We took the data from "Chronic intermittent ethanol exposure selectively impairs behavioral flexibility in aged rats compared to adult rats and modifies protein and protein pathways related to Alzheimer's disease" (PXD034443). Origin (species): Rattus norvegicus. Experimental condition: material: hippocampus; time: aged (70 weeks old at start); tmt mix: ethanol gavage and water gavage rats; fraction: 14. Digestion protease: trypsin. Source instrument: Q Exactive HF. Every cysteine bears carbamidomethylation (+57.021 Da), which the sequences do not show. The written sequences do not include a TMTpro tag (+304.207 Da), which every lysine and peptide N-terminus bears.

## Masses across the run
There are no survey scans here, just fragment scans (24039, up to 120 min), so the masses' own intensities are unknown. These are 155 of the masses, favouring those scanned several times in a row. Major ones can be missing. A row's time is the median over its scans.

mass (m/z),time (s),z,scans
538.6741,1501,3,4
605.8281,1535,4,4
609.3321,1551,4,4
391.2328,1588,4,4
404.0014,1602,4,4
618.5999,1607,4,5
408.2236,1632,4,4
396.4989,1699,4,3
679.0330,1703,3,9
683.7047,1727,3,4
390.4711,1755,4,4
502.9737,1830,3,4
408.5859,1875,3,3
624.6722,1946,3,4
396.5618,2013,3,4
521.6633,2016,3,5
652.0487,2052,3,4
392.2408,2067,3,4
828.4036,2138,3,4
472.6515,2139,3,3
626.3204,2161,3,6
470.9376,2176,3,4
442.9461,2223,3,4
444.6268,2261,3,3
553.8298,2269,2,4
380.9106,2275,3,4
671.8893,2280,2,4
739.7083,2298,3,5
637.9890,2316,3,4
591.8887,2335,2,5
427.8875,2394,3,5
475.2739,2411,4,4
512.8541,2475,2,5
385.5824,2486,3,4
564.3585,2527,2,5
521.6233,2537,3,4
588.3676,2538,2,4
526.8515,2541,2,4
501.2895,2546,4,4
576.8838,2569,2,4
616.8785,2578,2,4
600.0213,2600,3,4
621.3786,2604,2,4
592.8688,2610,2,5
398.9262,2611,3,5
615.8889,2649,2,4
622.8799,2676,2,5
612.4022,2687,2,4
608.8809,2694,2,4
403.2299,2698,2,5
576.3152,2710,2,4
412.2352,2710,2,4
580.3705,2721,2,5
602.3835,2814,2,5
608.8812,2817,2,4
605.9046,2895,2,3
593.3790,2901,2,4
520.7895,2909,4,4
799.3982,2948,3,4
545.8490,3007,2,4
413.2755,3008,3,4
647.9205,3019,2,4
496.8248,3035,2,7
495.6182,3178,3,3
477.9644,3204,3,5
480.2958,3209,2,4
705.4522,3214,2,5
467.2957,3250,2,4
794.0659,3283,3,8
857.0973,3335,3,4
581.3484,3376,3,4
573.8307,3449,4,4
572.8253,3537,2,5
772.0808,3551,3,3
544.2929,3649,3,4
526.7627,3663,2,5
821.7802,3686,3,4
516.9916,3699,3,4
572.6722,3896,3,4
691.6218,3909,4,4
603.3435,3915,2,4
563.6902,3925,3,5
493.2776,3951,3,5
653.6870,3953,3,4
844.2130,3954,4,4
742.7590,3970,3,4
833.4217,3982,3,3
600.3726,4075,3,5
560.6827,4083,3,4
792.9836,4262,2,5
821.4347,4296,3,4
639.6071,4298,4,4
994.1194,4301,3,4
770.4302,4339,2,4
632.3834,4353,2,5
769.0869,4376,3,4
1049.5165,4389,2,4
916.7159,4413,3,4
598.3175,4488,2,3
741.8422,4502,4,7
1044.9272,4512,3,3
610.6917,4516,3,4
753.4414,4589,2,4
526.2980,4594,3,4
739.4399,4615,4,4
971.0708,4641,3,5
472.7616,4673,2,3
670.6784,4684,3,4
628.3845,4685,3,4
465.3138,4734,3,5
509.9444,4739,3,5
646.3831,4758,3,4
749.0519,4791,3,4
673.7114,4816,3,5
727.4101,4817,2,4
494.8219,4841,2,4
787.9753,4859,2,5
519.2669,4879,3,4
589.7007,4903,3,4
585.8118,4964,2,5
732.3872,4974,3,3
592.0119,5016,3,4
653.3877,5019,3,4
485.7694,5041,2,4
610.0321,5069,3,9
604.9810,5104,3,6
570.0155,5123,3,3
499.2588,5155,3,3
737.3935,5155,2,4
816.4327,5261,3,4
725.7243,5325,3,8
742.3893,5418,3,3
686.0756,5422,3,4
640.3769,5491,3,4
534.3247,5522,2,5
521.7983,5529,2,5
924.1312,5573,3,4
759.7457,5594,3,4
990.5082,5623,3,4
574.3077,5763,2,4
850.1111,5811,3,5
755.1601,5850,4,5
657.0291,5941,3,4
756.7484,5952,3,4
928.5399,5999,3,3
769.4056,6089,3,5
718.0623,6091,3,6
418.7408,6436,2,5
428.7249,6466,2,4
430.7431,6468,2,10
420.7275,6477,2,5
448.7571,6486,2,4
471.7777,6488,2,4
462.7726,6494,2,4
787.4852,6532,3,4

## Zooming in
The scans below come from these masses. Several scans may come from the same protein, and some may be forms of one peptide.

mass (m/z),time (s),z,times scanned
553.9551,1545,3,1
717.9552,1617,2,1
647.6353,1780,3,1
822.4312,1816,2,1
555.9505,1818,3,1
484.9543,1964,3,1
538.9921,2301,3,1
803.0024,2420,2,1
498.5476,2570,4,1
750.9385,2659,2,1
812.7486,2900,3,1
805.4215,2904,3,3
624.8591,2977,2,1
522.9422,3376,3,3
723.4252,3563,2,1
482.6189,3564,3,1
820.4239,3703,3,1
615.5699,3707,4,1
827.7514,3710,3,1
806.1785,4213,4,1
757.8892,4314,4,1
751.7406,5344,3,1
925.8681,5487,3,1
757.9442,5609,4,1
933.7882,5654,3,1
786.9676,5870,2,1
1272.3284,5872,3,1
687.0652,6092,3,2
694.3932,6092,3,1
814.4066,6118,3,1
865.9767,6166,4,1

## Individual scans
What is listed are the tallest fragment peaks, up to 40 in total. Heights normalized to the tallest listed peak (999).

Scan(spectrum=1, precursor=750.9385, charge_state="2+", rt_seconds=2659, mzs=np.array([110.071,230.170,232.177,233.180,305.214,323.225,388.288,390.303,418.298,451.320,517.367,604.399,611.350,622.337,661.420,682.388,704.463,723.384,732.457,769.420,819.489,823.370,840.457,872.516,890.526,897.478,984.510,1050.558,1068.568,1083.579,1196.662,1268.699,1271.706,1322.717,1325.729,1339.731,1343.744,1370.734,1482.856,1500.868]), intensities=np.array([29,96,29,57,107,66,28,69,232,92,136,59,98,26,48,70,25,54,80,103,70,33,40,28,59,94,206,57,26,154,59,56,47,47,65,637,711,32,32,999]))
Suggested sequence: LVSGASACK (very strong, 99%)
Protein: Hook microtubule-tethering protein 1 (Hook1, A0ABK0LH30)
Fragment ions: 305.214 is cleaved tag | 390.303 is a1 | 418.298 is b1 | 451.320 is y1 | 517.367 is b2 | 604.399 is b3 | 611.350 is y2 | 661.420 is b4 | 682.388 is y3 | 704.463 is a5 | 732.457 is b5 | 769.420 is y4 | 819.489 is b6 | 840.457 is y5 | 872.516 is b7-H2O | 890.526 is b7 | 897.478 is y6 | 984.510 is y7 | 1050.558 is b8 | 1083.579 is y8 | 1500.868 is parent

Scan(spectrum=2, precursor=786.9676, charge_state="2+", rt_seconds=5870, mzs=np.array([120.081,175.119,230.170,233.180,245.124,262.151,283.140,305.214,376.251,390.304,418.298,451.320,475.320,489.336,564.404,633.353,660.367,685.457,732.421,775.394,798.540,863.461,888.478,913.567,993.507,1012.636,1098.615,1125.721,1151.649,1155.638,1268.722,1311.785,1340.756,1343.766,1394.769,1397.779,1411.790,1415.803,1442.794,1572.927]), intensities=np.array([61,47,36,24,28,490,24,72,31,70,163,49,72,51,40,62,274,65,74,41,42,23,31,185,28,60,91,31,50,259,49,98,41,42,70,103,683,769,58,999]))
Suggested sequence: LGPLLDVLADSR (very strong, 99%)
Protein: Mannosyl-oligosaccharide glucosidase (Mogs, O88941)
Fragment ions: 175.119 is y1 | 245.124 is y2-NH3 | 262.151 is y2 | 305.214 is cleaved tag | 390.304 is a1 | 418.298 is b1 | 475.320 is b2 | 660.367 is y6 | 685.457 is b4 | 775.394 is y7 | 798.540 is b5 | 888.478 is y8 | 913.567 is b6 | 1012.636 is b7 | 1098.615 is y10 | 1125.721 is b8 | 1155.638 is y11 | 1311.785 is b10 | 1572.927 is parent

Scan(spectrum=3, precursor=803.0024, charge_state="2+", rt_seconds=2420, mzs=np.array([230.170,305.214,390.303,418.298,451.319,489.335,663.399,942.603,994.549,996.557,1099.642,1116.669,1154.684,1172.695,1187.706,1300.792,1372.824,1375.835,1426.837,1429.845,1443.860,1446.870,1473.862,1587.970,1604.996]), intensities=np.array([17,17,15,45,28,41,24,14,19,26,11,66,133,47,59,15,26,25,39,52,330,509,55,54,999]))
Suggested sequence: LAPVTRPDK (very strong, 99%)
Protein: Oxaloacetate tautomerase Fahd2a, mitochondrial (Fahd2a, B2RYW9)
Fragment ions: 305.214 is cleaved tag | 390.303 is a1 | 418.298 is b1 | 451.319 is y1 | 489.335 is b2 | 663.399 is y3 | 942.603 is b6 | 1099.642 is y7-NH3 | 1116.669 is y7 | 1154.684 is b8 | 1187.706 is y8 | 1604.996 is parent

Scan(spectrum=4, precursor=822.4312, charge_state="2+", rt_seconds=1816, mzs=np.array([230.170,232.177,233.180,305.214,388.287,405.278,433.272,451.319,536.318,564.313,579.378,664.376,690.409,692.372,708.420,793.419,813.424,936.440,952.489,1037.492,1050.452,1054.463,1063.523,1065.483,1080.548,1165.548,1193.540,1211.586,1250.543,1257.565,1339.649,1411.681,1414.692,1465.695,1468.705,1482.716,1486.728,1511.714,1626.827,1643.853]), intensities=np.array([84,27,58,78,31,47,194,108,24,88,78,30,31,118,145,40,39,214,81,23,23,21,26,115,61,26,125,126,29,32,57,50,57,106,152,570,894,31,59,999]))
Suggested sequence: QMQEDEQK (very strong, 99%)
Protein: Paralemmin-1 (Palm, Q920Q0)
Fragment ions: 305.214 is cleaved tag | 405.278 is a1 | 433.272 is b1 | 451.319 is y1 | 536.318 is a2 | 564.313 is b2 | 579.378 is y2 | 664.376 is a3 | 690.409 is y3-H2O | 692.372 is b3 | 708.420 is y3 | 813.424 is parent-H2O²⁺ | 936.440 is b5 | 952.489 is y5 | 1037.492 is a6 | 1063.523 is y6-NH3 | 1065.483 is b6 | 1080.548 is y6 | 1165.548 is a7 | 1193.540 is b7 | 1211.586 is y7 | 1643.853 is parent

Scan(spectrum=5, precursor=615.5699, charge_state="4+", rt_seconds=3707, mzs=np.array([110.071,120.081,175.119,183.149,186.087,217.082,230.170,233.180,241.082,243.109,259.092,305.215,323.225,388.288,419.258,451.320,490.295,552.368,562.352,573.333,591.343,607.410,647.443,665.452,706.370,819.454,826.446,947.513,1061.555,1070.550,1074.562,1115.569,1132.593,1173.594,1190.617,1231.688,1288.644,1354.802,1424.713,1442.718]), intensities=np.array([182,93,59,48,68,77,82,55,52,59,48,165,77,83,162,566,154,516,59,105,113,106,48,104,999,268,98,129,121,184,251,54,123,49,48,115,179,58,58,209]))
Suggested sequence: NATDLQNAGMSEEELTK (very strong, 99%)
Protein: Peroxisomal biogenesis factor 19 (rCG_20208, A6JG24)
Fragment ions: 186.087 is int. NA | 217.082 is int. TD | 241.082 is int. EE-H2O | 243.109 is int. QN | 259.092 is int. EE | 305.215 is cleaved tag | 419.258 is b1 | 451.320 is y1 | 490.295 is b2 | 552.368 is y2 | 573.333 is b3-H2O | 591.343 is b3 | 647.443 is y3-H2O | 665.452 is y3 | 706.370 is b4 | 819.454 is b5 | 947.513 is b6 | 1061.555 is b7 | 1115.569 is b8-NH3 | 1132.593 is b8

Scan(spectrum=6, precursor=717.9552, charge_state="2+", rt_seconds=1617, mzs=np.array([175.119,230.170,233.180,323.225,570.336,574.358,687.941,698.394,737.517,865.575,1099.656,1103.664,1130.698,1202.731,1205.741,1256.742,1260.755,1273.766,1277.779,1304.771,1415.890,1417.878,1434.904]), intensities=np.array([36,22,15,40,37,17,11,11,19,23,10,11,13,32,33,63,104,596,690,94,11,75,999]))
Suggested sequence: KQPGQLR (strong, 90%)
Protein: Protein LZIC (Lzic, Q5PQN7)
Fragment ions: 175.119 is y1 | 570.336 is y5 | 574.358 is b5²⁺ | 698.394 is y6 | 737.517 is b1 | 865.575 is b2 | 1434.904 is parent

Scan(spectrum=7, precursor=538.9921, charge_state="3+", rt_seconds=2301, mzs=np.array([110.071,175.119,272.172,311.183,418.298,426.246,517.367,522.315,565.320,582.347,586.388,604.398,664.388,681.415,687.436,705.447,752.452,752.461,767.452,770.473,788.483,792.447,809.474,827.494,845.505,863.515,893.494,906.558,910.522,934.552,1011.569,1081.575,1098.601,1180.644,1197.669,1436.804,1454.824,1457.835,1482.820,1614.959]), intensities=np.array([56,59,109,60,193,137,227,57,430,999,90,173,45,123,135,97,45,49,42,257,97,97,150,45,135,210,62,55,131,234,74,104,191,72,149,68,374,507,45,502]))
Suggested sequence: LVSTTGAVPGRPR (very strong, 99%)
Protein: protein-tyrosine-phosphatase (Ptprd, A0A8I6A6R5)
Fragment ions: 175.119 is y1 | 272.172 is y2 | 311.183 is int. PGR | 418.298 is b1 | 517.367 is b2 | 565.320 is y5-NH3 | 582.347 is y5 | 586.388 is b3-H2O | 604.398 is b3 | 664.388 is y6-NH3 | 681.415 is y6 | 687.436 is b4-H2O | 705.447 is b4 | 752.452 is y7 | 788.483 is b5-H2O | 792.447 is y8-NH3 | 809.474 is y8 | 845.505 is b6-H2O | 863.515 is b6 | 893.494 is y9-NH3 | 906.558 is a7 | 910.522 is y9 | 934.552 is b7 | 1011.569 is y10 | 1081.575 is y11-NH3 | 1098.601 is y11 | 1180.644 is y12-NH3 | 1197.669 is y12 | 1614.959 is parent

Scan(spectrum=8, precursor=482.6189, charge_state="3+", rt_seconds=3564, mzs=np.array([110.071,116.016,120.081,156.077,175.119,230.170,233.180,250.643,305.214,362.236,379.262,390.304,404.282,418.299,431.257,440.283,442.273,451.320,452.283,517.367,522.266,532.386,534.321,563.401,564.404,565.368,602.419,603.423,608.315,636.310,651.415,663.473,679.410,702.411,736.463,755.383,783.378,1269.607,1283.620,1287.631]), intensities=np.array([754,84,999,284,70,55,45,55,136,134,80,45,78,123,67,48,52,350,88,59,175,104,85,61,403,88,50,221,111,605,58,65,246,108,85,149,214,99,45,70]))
Suggested sequence: GCNFVLK (very strong, 99%)
Protein: 4'-phosphopantetheine phosphatase (Pank4, Q923S8)
Fragment ions: 120.081 is imm F | 305.214 is cleaved tag | 362.236 is b1 | 451.320 is y1 | 522.266 is b2 | 564.404 is y2 | 608.315 is a3 | 636.310 is b3 | 663.473 is y3 | 755.383 is a4 | 783.378 is b4

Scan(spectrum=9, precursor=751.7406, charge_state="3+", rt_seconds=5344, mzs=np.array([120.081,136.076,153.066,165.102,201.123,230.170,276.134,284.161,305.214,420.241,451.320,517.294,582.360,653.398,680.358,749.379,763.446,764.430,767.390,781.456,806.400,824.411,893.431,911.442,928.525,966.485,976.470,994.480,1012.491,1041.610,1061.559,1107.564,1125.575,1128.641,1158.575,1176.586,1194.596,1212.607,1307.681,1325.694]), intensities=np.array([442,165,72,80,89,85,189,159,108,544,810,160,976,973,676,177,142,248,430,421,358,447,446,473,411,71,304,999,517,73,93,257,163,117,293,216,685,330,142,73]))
Suggested sequence: DPYSGSTISLFQAMK (very strong, 99%)
Protein: Plectin (Plec, P30427)
Fragment ions: 120.081 is imm F | 136.076 is imm Y | 201.123 is int. IS | 276.134 is int. FQ | 305.214 is cleaved tag | 420.241 is b1 | 451.320 is y1 | 517.294 is b2 | 582.360 is y2 | 653.398 is y3 | 680.358 is b3 | 749.379 is b4-H2O | 763.446 is y4-H2O | 764.430 is y4-NH3 | 767.390 is b4 | 781.456 is y4 | 806.400 is b5-H2O | 824.411 is b5 | 893.431 is b6-H2O | 911.442 is b6 | 928.525 is y5 | 994.480 is b7-H2O | 1012.491 is b7 | 1041.610 is y6 | 1107.564 is b8-H2O | 1125.575 is b8 | 1128.641 is y7 | 1194.596 is b9-H2O | 1212.607 is b9 | 1307.681 is b10-H2O | 1325.694 is b10

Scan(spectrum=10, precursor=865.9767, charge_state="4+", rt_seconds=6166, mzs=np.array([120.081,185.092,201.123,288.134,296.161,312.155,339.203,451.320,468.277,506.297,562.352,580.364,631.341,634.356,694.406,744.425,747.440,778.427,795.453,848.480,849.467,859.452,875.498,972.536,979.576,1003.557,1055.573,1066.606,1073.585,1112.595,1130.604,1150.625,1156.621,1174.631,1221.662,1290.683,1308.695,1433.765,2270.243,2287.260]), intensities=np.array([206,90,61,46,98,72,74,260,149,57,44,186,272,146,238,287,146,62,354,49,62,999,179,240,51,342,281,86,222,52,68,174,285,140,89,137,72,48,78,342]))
Suggested sequence: YYLDITTPPTPLQLQQFASLATNEK (very strong, 99%)
Protein: Nitric oxide synthase 1 (Nos1, P29476)
Fragment ions: 120.081 is imm F | 201.123 is int. SL | 296.161 is int. TPP | 339.203 is int. PLQ | 451.320 is y1 | 468.277 is b1 | 506.297 is int. PPTPL | 562.352 is y2-H2O | 580.364 is y2 | 631.341 is b2 | 634.356 is int. PPTPLQ | 694.406 is y3 | 744.425 is b3 | 778.427 is y4-NH3 | 795.453 is y4 | 848.480 is y5-H2O | 849.467 is y5-NH3 | 859.452 is b4 | 972.536 is b5 | 979.576 is y6 | 1055.573 is b6-H2O | 1066.606 is y7 | 1073.585 is b6 | 1156.621 is b7-H2O | 1174.631 is b7 | 2270.243 is y18-NH3 | 2287.260 is y18

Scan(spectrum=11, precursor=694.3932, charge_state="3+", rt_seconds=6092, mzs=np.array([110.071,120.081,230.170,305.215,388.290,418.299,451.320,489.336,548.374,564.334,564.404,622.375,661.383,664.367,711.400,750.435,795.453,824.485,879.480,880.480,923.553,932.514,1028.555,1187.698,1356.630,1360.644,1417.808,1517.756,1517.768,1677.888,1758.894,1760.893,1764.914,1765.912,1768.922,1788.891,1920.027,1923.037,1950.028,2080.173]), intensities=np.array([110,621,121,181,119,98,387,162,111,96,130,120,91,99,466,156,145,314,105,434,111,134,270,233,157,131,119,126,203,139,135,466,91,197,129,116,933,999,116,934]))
Suggested sequence: VMEVMPLIYDLK + a sodium ion in place of a proton (+21.982 Da) (site open) (weak, 40%)
Protein: Pyruvate dehydrogenase phosphatase regulatory subunit, mitochondrial (Pdpr, A0A8I5ZQQ3), if the peptide is right
Fragment ions: 305.215 is cleaved tag | 451.320 is y1 | 564.404 is y2 | 664.367 is b3 | 1187.698 is y7 | 1417.808 is y9 | 1517.768 is b10 | 1677.888 is y11

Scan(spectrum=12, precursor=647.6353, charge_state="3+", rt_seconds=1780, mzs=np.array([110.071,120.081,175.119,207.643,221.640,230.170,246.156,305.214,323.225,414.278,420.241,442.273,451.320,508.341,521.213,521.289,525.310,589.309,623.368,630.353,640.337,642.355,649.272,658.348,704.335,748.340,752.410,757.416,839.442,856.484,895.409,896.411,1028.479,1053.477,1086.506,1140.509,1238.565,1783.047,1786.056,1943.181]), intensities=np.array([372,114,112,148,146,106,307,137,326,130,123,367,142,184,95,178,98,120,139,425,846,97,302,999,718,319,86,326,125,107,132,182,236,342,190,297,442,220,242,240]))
Suggested sequence: HM[Oxidation]DPSGTFVQCDAR (very strong, 99%)
Protein: Proteasome subunit alpha type (Psma5, F7FLA6)
Fragment ions: 110.071 is imm H | 120.081 is imm F | 175.119 is y1 | 221.640 is b1²⁺ | 246.156 is y2 | 305.214 is cleaved tag | 414.278 is a1 | 442.273 is b1 | 521.213 is y4 | 525.310 is b2-CH4SO | 589.309 is b2 | 640.337 is b3-CH4SO | 649.272 is y5 | 704.335 is b3 | 748.340 is y6 | 895.409 is y7 | 1028.479 is b7-H2O | 1053.477 is y9 | 1140.509 is y10

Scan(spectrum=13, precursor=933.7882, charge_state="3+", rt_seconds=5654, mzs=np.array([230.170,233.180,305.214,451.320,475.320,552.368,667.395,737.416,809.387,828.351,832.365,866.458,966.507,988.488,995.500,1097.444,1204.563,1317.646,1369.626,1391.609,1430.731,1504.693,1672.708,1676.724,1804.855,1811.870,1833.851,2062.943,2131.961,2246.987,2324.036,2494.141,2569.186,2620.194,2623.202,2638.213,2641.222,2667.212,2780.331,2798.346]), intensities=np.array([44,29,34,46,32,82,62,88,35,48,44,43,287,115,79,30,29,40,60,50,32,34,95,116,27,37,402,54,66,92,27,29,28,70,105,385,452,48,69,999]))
Suggested sequence: GLFDEEMNEILTDPSDDTK with a sodium ion in place of a proton (+21.982 Da); the site is not settled (strong, 90%)
Protein: Plectin (Plec, P30427)
Fragment ions: 305.214 is cleaved tag | 451.320 is y1 | 475.320 is b2 | 552.368 is y2 | 667.395 is y3 | 737.416 is b4 | 866.458 is b5 | 966.507 is y6 | 995.500 is b6 | 1204.563 is y8 | 1317.646 is y9 | 1369.626 is b9 | 1430.731 is y10 | 1804.855 is y13 | 1833.851 is b13 | 2062.943 is y15

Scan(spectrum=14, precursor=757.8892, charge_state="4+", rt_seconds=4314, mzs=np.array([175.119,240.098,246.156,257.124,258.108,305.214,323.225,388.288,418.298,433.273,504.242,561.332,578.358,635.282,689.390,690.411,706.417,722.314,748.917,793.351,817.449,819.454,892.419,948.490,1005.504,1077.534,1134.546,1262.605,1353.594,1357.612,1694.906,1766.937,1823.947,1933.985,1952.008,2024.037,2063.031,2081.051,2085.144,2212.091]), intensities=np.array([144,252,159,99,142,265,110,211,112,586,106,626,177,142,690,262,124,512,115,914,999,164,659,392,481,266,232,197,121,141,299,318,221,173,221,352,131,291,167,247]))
Suggested sequence: QQQQMEQEKQELVASMEEAR (very strong, 99%)
Protein: Plectin (Plec, P30427)
Fragment ions: 175.119 is y1 | 240.098 is int. EQ-H2O | 246.156 is y2 | 257.124 is int. QQ | 258.108 is int. EQ | 305.214 is cleaved tag | 433.273 is b1 | 504.242 is y4 | 561.332 is b2 | 635.282 is y5 | 689.390 is b3 | 690.411 is int. QEK | 722.314 is y6 | 793.351 is y7 | 817.449 is b4 | 819.454 is int. EQEK | 892.419 is y8 | 948.490 is b5 | 1005.504 is y9 | 1077.534 is b6 | 1134.546 is y10 | 1262.605 is y11 | 1694.906 is y12 | 1766.937 is b9 | 1823.947 is y13 | 1933.985 is y14-H2O | 1952.008 is y14 | 2024.037 is b11 | 2063.031 is y15-H2O | 2081.051 is y15 | 2212.091 is y16

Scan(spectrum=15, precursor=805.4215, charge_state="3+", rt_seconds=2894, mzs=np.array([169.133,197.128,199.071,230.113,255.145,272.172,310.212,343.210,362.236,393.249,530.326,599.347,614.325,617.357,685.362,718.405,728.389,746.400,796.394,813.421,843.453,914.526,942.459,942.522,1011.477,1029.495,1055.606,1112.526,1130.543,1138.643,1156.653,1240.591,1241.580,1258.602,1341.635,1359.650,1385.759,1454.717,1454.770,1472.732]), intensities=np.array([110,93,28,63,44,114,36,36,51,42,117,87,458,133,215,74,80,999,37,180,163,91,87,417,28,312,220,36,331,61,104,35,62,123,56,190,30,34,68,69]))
Suggested sequence: GPASEPVLTQTSEQAPSSAPR (very strong, 99%)
Protein: protein-tyrosine-phosphatase (Ptprd, A0A8I6A6R5)
Fragment ions: 169.133 is int. PV-CO | 197.128 is int. PV | 230.113 is int. TQ | 255.145 is y2-NH3 | 272.172 is y2 | 310.212 is int. PVL | 343.210 is y3 | 362.236 is b1 | 530.326 is b3 | 599.347 is b4-H2O | 614.325 is y6 | 617.357 is b4 | 685.362 is y7 | 718.405 is a5 | 728.389 is b5-H2O | 746.400 is b5 | 796.394 is y8-NH3 | 813.421 is y8 | 843.453 is b6 | 914.526 is a7 | 942.459 is y9 | 942.522 is b7 | 1011.477 is y10-H2O | 1029.495 is y10 | 1055.606 is b8 | 1112.526 is y11-H2O | 1130.543 is y11 | 1138.643 is b9-H2O | 1156.653 is b9 | 1240.591 is y12-H2O | 1241.580 is y12-NH3 | 1258.602 is y12 | 1341.635 is y13-H2O | 1359.650 is y13 | 1385.759 is b11 | 1454.717 is y14-H2O | 1454.770 is b12-H2O | 1472.732 is y14

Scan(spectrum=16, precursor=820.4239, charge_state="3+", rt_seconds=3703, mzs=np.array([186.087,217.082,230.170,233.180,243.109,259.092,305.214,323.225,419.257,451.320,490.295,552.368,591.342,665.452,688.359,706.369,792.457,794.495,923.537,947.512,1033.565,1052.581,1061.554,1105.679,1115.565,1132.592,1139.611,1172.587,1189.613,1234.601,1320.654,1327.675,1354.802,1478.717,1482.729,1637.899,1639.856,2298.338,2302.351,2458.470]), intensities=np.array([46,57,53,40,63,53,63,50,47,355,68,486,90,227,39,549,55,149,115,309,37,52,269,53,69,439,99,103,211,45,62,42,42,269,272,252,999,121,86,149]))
The same neutral mass as scan 5, at another charge and at about the same time. The peaks in common include that scan's b3, b4, b6, b7, b8, y1, y2 and y3.
Suggested sequence: NATDLQNAGMSEEELTK (very strong, 99%)
Protein: Peroxisomal biogenesis factor 19 (rCG_20208, A6JG24)
Fragment ions: 186.087 is int. NA | 217.082 is int. TD | 243.109 is int. QN | 259.092 is int. EE | 305.214 is cleaved tag | 419.257 is b1 | 451.320 is y1 | 490.295 is b2 | 552.368 is y2 | 591.342 is b3 | 665.452 is y3 | 688.359 is b4-H2O | 706.369 is b4 | 794.495 is y4 | 923.537 is y5 | 947.512 is b6 | 1033.565 is a7 | 1052.581 is y6 | 1061.554 is b7 | 1115.565 is b8-NH3 | 1132.592 is b8 | 1139.611 is y7 | 1172.587 is b9-NH3 | 1189.613 is b9 | 1320.654 is b10 | 1327.675 is y9

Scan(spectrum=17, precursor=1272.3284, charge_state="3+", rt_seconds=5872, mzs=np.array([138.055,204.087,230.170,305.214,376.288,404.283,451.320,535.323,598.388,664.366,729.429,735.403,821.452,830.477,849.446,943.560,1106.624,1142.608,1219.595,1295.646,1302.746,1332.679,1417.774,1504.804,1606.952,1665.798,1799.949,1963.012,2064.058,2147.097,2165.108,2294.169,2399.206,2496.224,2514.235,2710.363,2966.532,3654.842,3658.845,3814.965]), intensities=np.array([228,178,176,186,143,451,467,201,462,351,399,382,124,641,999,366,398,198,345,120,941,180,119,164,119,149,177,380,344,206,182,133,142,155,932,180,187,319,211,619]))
Suggested sequence: unidentified

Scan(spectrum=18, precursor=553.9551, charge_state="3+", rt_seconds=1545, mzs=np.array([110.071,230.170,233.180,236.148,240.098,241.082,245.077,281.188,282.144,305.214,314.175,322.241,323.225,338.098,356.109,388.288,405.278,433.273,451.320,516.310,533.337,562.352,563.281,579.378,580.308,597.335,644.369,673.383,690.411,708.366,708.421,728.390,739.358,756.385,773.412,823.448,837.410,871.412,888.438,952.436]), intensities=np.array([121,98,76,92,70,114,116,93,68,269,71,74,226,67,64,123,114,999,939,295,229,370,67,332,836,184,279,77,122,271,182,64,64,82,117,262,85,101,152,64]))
Relative to scan 4, this peptide measures about 16.00 Da heavier. Shared peaks include that scan's b1, y1, y2 and y3. Moved by the same mass: scan 4's b2 to 580.308, b3 to 708.366, b5 to 952.436.
Suggested sequence: QM[Oxidation]QEDEQK (very strong, 99%)
Protein: Paralemmin-1 (Palm, Q920Q0)
Fragment ions: 245.077 is int. ED | 305.214 is cleaved tag | 405.278 is a1 | 433.273 is b1 | 451.320 is y1 | 516.310 is b2-CH4SO | 562.352 is y2-NH3 | 563.281 is b2-NH3 | 579.378 is y2 | 580.308 is b2 | 644.369 is b3-CH4SO | 690.411 is y3-H2O | 708.366 is b3 | 708.421 is y3 | 773.412 is b4-CH4SO | 823.448 is y4 | 837.410 is b4 | 888.438 is b5-CH4SO | 952.436 is b5

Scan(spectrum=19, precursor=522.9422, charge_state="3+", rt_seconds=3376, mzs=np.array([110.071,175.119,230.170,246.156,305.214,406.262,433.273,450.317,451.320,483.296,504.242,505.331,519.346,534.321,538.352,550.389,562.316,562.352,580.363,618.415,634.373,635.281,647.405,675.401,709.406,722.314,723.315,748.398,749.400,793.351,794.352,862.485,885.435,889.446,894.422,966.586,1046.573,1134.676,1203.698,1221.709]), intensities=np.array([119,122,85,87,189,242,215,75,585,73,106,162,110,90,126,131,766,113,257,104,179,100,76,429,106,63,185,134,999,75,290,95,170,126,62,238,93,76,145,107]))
Compared with scan 14, this peptide measures about 1461.72 Da lighter. The peaks in common include scan 14's b1, y1, y2, y4, y5, y6 and y7. Moved by the same mass: that scan's b11 to 562.316 (b2 here).
Suggested sequence: QELVASMEEAR (very strong, 99%)
Protein: Plectin (Plec, P30427)
Fragment ions: 175.119 is y1 | 246.156 is y2 | 305.214 is cleaved tag | 433.273 is b1 | 504.242 is y4 | 534.321 is a2 | 562.316 is b2 | 635.281 is y5 | 647.405 is a3 | 675.401 is b3 | 722.314 is y6 | 793.351 is y7

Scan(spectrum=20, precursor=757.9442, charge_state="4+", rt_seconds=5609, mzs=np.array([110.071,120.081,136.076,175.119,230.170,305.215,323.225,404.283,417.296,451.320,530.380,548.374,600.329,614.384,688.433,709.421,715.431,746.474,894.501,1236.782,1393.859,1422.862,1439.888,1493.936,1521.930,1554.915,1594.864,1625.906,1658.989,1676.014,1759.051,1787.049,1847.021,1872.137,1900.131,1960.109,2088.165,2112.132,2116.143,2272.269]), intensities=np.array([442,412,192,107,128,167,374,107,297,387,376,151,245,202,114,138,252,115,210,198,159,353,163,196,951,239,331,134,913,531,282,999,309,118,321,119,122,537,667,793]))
Suggested sequence: QYINAIKDYELQLITYK (very strong, 99%)
Protein: Plectin (Plec, P30427)
Fragment ions: 136.076 is imm Y | 305.215 is cleaved tag | 451.320 is y1 | 614.384 is y2 | 709.421 is b3 | 715.431 is y3 | 894.501 is b5 | 1422.862 is b7-NH3 | 1439.888 is b7 | 1554.915 is b8 | 1847.021 is b10 | 1960.109 is b11 | 2088.165 is b12

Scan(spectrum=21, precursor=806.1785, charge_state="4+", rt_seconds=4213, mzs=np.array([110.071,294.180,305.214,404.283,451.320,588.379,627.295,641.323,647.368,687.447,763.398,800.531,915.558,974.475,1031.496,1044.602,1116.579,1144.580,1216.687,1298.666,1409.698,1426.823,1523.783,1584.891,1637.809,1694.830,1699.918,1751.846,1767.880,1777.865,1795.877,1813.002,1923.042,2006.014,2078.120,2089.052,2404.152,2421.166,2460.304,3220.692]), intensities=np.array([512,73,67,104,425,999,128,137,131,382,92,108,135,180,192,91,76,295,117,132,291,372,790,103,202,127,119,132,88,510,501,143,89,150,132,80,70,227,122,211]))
Suggested sequence: VQDDPDGLHQLDGTPLTAEDIVHK (very strong, 99%)
Protein: Secretogranin-3 (Scg3, P47868)
Fragment ions: 110.071 is imm H | 305.214 is cleaved tag | 404.283 is b1 | 451.320 is y1 | 588.379 is y2 | 627.295 is int. PLTAED | 641.323 is b9²⁺ | 647.368 is b3 | 687.447 is y3 | 800.531 is y4 | 915.558 is y5 | 974.475 is b6 | 1031.496 is b7 | 1044.602 is y6 | 1116.579 is a8 | 1144.580 is b8 | 1216.687 is y8 | 1409.698 is b10 | 1426.823 is y10 | 1584.891 is y12 | 1637.809 is b12 | 1694.830 is b13 | 1699.918 is y13 | 1767.880 is a14 | 1777.865 is b14-H2O | 1795.877 is b14 | 1813.002 is y14 | 1923.042 is y15-H2O | 2006.014 is b16 | 2078.120 is y16 | 2089.052 is b17-H2O | 2404.152 is b20-H2O | 2460.304 is y20

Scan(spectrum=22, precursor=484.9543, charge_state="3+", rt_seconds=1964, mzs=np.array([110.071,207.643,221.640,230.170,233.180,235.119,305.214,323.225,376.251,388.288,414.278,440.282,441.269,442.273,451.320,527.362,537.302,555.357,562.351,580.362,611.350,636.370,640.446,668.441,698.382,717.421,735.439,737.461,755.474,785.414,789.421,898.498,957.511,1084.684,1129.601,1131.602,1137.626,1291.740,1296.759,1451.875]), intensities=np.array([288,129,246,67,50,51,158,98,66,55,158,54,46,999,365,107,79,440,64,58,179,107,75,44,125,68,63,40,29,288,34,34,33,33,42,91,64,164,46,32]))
Suggested sequence: HLISSCK (very strong, 99%)
Protein: Sorbin and SH3 domain containing 2 (Sorbs2, A0ABK0LBD9)
Fragment ions: 110.071 is imm H | 221.640 is b1²⁺ | 305.214 is cleaved tag | 414.278 is a1 | 442.273 is b1 | 451.320 is y1 | 527.362 is a2 | 555.357 is b2 | 611.350 is y2 | 640.446 is a3 | 668.441 is b3 | 698.382 is y3 | 737.461 is b4-H2O | 755.474 is b4 | 785.414 is y4 | 898.498 is y5

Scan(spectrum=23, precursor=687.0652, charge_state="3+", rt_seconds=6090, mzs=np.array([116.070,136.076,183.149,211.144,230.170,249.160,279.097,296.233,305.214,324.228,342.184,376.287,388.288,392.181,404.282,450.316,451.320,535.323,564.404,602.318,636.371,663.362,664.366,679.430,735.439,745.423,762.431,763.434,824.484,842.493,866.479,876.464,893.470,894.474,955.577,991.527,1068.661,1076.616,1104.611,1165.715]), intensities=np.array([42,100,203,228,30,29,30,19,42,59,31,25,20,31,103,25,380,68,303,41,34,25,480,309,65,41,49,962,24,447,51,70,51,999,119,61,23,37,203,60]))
Suggested sequence: VMEVMPLIYDLK (very strong, 99%)
Protein: Pyruvate dehydrogenase phosphatase regulatory subunit, mitochondrial (Pdpr, A0A8I5ZQQ3)
Fragment ions: 136.076 is imm Y | 183.149 is int. PL-CO | 211.144 is int. PL | 279.097 is int. YD | 305.214 is cleaved tag | 324.228 is int. PLI | 342.184 is int. MPL | 376.287 is a1 | 392.181 is int. IYD | 404.282 is b1 | 451.320 is y1 | 535.323 is b2 | 564.404 is y2 | 602.318 is int. PLIYD | 636.371 is a3 | 664.366 is b3 | 679.430 is y3 | 735.439 is a4 | 745.423 is b4-H2O | 763.434 is b4 | 824.484 is y4-H2O | 842.493 is y4 | 866.479 is a5 | 876.464 is b5-H2O | 894.474 is b5 | 955.577 is y5 | 991.527 is b6 | 1068.661 is y6 | 1076.616 is a7 | 1104.611 is b7 | 1165.715 is y7

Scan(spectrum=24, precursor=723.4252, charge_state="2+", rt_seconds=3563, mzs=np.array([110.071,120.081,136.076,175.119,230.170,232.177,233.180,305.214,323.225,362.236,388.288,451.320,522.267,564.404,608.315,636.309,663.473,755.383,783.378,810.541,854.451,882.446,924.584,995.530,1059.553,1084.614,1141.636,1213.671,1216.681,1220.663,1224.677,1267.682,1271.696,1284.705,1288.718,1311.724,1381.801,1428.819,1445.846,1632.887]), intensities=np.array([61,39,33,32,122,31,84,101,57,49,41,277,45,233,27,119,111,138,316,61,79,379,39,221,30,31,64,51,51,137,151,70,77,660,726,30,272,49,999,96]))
Same neutral mass as scan 8, at another charge and at about the same time. Recurring here: scan 8's b1, b2, b3, b4, y1, y2 and y3.
Suggested sequence: GCNFVLK (very strong, 99%)
Protein: 4'-phosphopantetheine phosphatase (Pank4, Q923S8)
Fragment ions: 120.081 is imm F | 305.214 is cleaved tag | 362.236 is b1 | 451.320 is y1 | 522.267 is b2 | 564.404 is y2 | 608.315 is a3 | 636.309 is b3 | 663.473 is y3 | 755.383 is a4 | 783.378 is b4 | 810.541 is y4 | 854.451 is a5 | 882.446 is b5 | 924.584 is y5 | 995.530 is b6 | 1084.614 is y6 | 1445.846 is parent

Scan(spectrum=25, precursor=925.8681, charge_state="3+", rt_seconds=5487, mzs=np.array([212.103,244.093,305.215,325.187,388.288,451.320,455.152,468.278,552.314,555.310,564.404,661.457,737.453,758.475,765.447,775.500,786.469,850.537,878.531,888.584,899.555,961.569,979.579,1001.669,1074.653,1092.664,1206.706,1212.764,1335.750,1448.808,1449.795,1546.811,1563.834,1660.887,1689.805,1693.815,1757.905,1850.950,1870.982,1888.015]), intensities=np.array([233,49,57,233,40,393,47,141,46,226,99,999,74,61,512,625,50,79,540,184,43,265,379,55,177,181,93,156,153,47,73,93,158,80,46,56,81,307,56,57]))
Suggested sequence: YSPLITINENNPNLINPIK (very strong, 99%)
Protein: NADH-ubiquinone oxidoreductase chain 5 (Mt-nd5, P11661)
Fragment ions: 212.103 is int. NP | 244.093 is int. NE | 305.215 is cleaved tag | 325.187 is int. PNL | 451.320 is y1 | 468.278 is b1 | 552.314 is int. PNLIN | 555.310 is b2 | 564.404 is y2 | 661.457 is y3 | 737.453 is a4 | 758.475 is y4-NH3 | 765.447 is b4 | 775.500 is y4 | 850.537 is a5 | 878.531 is b5 | 888.584 is y5 | 961.569 is b6-H2O | 979.579 is b6 | 1001.669 is y6 | 1074.653 is b7-H2O | 1092.664 is b7 | 1206.706 is b8 | 1212.764 is y8 | 1335.750 is b9 | 1449.795 is b10 | 1546.811 is b11-NH3 | 1563.834 is b11 | 1660.887 is b12 | 1757.905 is b13-NH3 | 1870.982 is b14-NH3 | 1888.015 is b14

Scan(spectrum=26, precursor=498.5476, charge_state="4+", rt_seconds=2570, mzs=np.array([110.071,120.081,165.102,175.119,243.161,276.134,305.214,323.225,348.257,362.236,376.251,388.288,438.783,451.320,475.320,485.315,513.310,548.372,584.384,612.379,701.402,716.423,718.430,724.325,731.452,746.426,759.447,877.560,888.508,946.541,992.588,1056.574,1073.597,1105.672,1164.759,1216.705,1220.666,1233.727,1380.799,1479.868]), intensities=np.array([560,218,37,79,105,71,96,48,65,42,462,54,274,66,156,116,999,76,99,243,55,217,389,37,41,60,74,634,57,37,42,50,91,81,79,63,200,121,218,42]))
Suggested sequence: AHVFQIDPATKR (very strong, 99%)
Protein: Homer protein homolog 3 (Homer3, Q9Z2X5)
Fragment ions: 110.071 is imm H | 120.081 is imm F | 175.119 is y1 | 276.134 is int. FQ | 305.214 is cleaved tag | 348.257 is a1 | 376.251 is b1 | 438.783 is y5²⁺ | 485.315 is a2 | 513.310 is b2 | 584.384 is a3 | 612.379 is b3 | 731.452 is a4 | 759.447 is b4

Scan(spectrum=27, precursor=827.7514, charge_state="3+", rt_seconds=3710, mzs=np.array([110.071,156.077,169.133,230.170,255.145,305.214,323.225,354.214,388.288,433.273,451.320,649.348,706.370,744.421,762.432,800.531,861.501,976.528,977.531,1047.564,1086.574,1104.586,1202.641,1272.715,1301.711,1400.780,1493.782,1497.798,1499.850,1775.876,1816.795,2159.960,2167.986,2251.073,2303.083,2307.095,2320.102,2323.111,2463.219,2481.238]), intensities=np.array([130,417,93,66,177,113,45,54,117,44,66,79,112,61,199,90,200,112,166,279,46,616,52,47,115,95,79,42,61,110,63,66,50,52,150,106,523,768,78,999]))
Suggested sequence: unassigned

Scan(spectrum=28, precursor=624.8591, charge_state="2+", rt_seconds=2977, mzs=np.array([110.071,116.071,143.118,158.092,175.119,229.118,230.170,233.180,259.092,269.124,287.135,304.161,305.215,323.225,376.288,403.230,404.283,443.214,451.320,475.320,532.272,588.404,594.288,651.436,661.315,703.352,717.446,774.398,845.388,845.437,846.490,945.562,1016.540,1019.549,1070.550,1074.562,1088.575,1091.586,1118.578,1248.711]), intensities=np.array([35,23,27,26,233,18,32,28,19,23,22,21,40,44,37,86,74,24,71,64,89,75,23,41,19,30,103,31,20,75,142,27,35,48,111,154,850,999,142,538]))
Suggested sequence: VALEEVER (very strong, 99%)
Protein: Plectin (Plec, P30427)
Fragment ions: 158.092 is y1-NH3 | 175.119 is y1 | 287.135 is y2-NH3 | 304.161 is y2 | 305.215 is cleaved tag | 376.288 is a1 | 403.230 is y3 | 404.283 is b1 | 443.214 is int. ALEE | 475.320 is b2 | 532.272 is y4 | 588.404 is b3 | 661.315 is y5 | 717.446 is b4 | 774.398 is y6 | 845.437 is y7 | 846.490 is b5 | 945.562 is b6 | 1248.711 is parent

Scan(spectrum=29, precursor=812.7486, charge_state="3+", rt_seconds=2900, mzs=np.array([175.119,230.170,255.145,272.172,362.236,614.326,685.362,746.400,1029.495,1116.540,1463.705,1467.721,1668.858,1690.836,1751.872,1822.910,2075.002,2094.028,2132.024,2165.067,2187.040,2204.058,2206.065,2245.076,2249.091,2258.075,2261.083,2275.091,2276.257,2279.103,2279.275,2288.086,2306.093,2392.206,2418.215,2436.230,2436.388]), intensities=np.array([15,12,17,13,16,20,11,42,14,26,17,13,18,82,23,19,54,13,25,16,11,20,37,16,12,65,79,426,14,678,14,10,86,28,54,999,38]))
Suggested sequence: GPASEPVLTQTSEQAPSSAPR + a sodium ion in place of a proton (+21.982 Da) (site open) (weak, 40%)
Protein: protein-tyrosine-phosphatase (Ptprd, A0A8I6A6R5), if the peptide is right
Fragment ions: 175.119 is y1 | 255.145 is y2-NH3 | 272.172 is y2 | 362.236 is b1 | 614.326 is y6 | 685.362 is y7 | 1029.495 is y10 | 1668.858 is y16 | 1751.872 is b14 | 1822.910 is b15 | 2075.002 is y20 | 2094.028 is b18 | 2165.067 is b19 | 2245.076 is b20-NH3 | 2436.230 is parent

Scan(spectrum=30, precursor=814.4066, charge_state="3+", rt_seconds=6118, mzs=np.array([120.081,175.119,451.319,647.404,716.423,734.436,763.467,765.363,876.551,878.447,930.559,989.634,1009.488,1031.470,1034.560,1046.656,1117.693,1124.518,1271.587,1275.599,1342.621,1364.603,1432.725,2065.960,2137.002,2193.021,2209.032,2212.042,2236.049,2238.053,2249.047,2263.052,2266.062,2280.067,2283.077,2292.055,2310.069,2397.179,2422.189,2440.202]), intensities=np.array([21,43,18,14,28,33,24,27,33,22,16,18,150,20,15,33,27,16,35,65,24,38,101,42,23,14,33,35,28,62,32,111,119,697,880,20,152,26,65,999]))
Suggested sequence: AGTLSITEFADMLSGNAGGFR and a sodium ion in place of a proton (+21.982 Da), position not fixed by the fragments (weak, 40%)
Protein: Plectin (Plec, P30427), if the peptide is right
Fragment ions: 120.081 is imm F | 175.119 is y1 | 647.404 is b4 | 716.423 is b5-H2O | 734.436 is b5 | 765.363 is y8 | 878.447 is y9 | 930.559 is b7-H2O | 1009.488 is y10 | 1124.518 is y11 | 1342.621 is y13 | 1432.725 is b11 | 2065.960 is y20

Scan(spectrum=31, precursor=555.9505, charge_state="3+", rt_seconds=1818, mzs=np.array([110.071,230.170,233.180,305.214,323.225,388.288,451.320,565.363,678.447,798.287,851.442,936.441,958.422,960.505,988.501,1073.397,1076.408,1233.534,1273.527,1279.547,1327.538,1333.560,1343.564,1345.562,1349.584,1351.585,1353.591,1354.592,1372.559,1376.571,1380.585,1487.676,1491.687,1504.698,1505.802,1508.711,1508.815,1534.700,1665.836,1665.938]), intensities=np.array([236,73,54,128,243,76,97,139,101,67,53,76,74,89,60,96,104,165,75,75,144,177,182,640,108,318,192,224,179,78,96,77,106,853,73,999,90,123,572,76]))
Suggested sequence: QMQEDEQK + a sodium ion in place of a proton (+21.982 Da) (site open) (very weak, 30%)
Protein: Paralemmin-1 (Palm, Q920Q0), if the peptide is right
Fragment ions: 305.214 is cleaved tag | 451.320 is y1 | 958.422 is b5 | 1665.836 is parent

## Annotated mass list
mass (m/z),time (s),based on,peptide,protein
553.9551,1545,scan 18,QM[Oxidation]QEDEQK,Palm
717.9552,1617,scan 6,KQPGQLR,Lzic
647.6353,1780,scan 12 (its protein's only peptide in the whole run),HM[Oxidation]DPSGTFVQCDAR,Psma5 (rests on one peptide)
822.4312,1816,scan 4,QMQEDEQK,Palm
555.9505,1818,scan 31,QMQEDEQK + a sodium ion in place of a proton (+21.982 Da) (site open) (only a guess),"Palm, if the peptide is right"
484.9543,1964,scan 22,HLISSCK,Sorbs2
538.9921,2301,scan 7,LVSTTGAVPGRPR,Ptprd
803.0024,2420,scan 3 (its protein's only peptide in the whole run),LAPVTRPDK,Fahd2a (rests on one peptide)
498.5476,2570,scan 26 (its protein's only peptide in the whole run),AHVFQIDPATKR,Homer3 (rests on one peptide)
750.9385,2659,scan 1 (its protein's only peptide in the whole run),LVSGASACK,Hook1 (rests on one peptide)
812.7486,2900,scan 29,GPASEPVLTQTSEQAPSSAPR with a sodium ion in place of a proton (+21.982 Da); the site is not settled (only a guess),"Ptprd, if the peptide is right"
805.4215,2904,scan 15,GPASEPVLTQTSEQAPSSAPR,Ptprd
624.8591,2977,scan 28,VALEEVER,Plec
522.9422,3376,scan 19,QELVASMEEAR,Plec
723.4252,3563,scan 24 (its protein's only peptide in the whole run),GCNFVLK,Pank4 (rests on one peptide)
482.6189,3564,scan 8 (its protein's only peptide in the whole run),GCNFVLK,Pank4 (rests on one peptide)
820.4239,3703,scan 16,NATDLQNAGMSEEELTK,Peroxisomal biogenesis factor 19 (A6JG24)
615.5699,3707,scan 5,NATDLQNAGMSEEELTK,Peroxisomal biogenesis factor 19 (A6JG24)
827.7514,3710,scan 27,unknown,-
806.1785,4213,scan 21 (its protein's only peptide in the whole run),VQDDPDGLHQLDGTPLTAEDIVHK,Scg3 (rests on one peptide)
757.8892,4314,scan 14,QQQQMEQEKQELVASMEEAR,Plec
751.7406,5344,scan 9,DPYSGSTISLFQAMK,Plec
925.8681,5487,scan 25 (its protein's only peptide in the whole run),YSPLITINENNPNLINPIK,Mt-nd5 (rests on one peptide)
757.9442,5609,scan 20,QYINAIKDYELQLITYK,Plec
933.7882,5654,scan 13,GLFDEEMNEILTDPSDDTK with a sodium ion in place of a proton (+21.982 Da) (unlocalised),Plec
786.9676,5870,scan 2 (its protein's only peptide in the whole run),LGPLLDVLADSR,Mogs (rests on one peptide)
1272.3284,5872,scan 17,unknown,-
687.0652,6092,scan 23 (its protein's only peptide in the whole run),VMEVMPLIYDLK,Pdpr (rests on one peptide)
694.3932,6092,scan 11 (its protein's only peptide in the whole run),VMEVMPLIYDLK with a sodium ion in place of a proton (+21.982 Da); the site is not settled (only a guess),"Pdpr, if the peptide is right (rests on one peptide)"
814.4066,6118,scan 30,AGTLSITEFADMLSGNAGGFR with a sodium ion in place of a proton (+21.982 Da); the site is not settled (only a guess),"Plec, if the peptide is right"
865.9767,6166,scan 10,YYLDITTPPTPLQLQQFASLATNEK,Nos1

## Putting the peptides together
- Scans 7 and 15: 2 peptides of protein-tyrosine-phosphatase (Ptprd, A0A8I6A6R5). These scans cover residues 396-416 and 810-822 of its 1906 residues. Scan 29 may belong here too.
- Scans 9, 13, 14, 19, 20 and 28: 6 peptides of Plectin (Plec, P30427). These scans cover residues 1414-1430, 2146-2153, 2677-2696, 3578-3592 and 4210-4228 of its 4687 residues. Scan 30 may belong here too.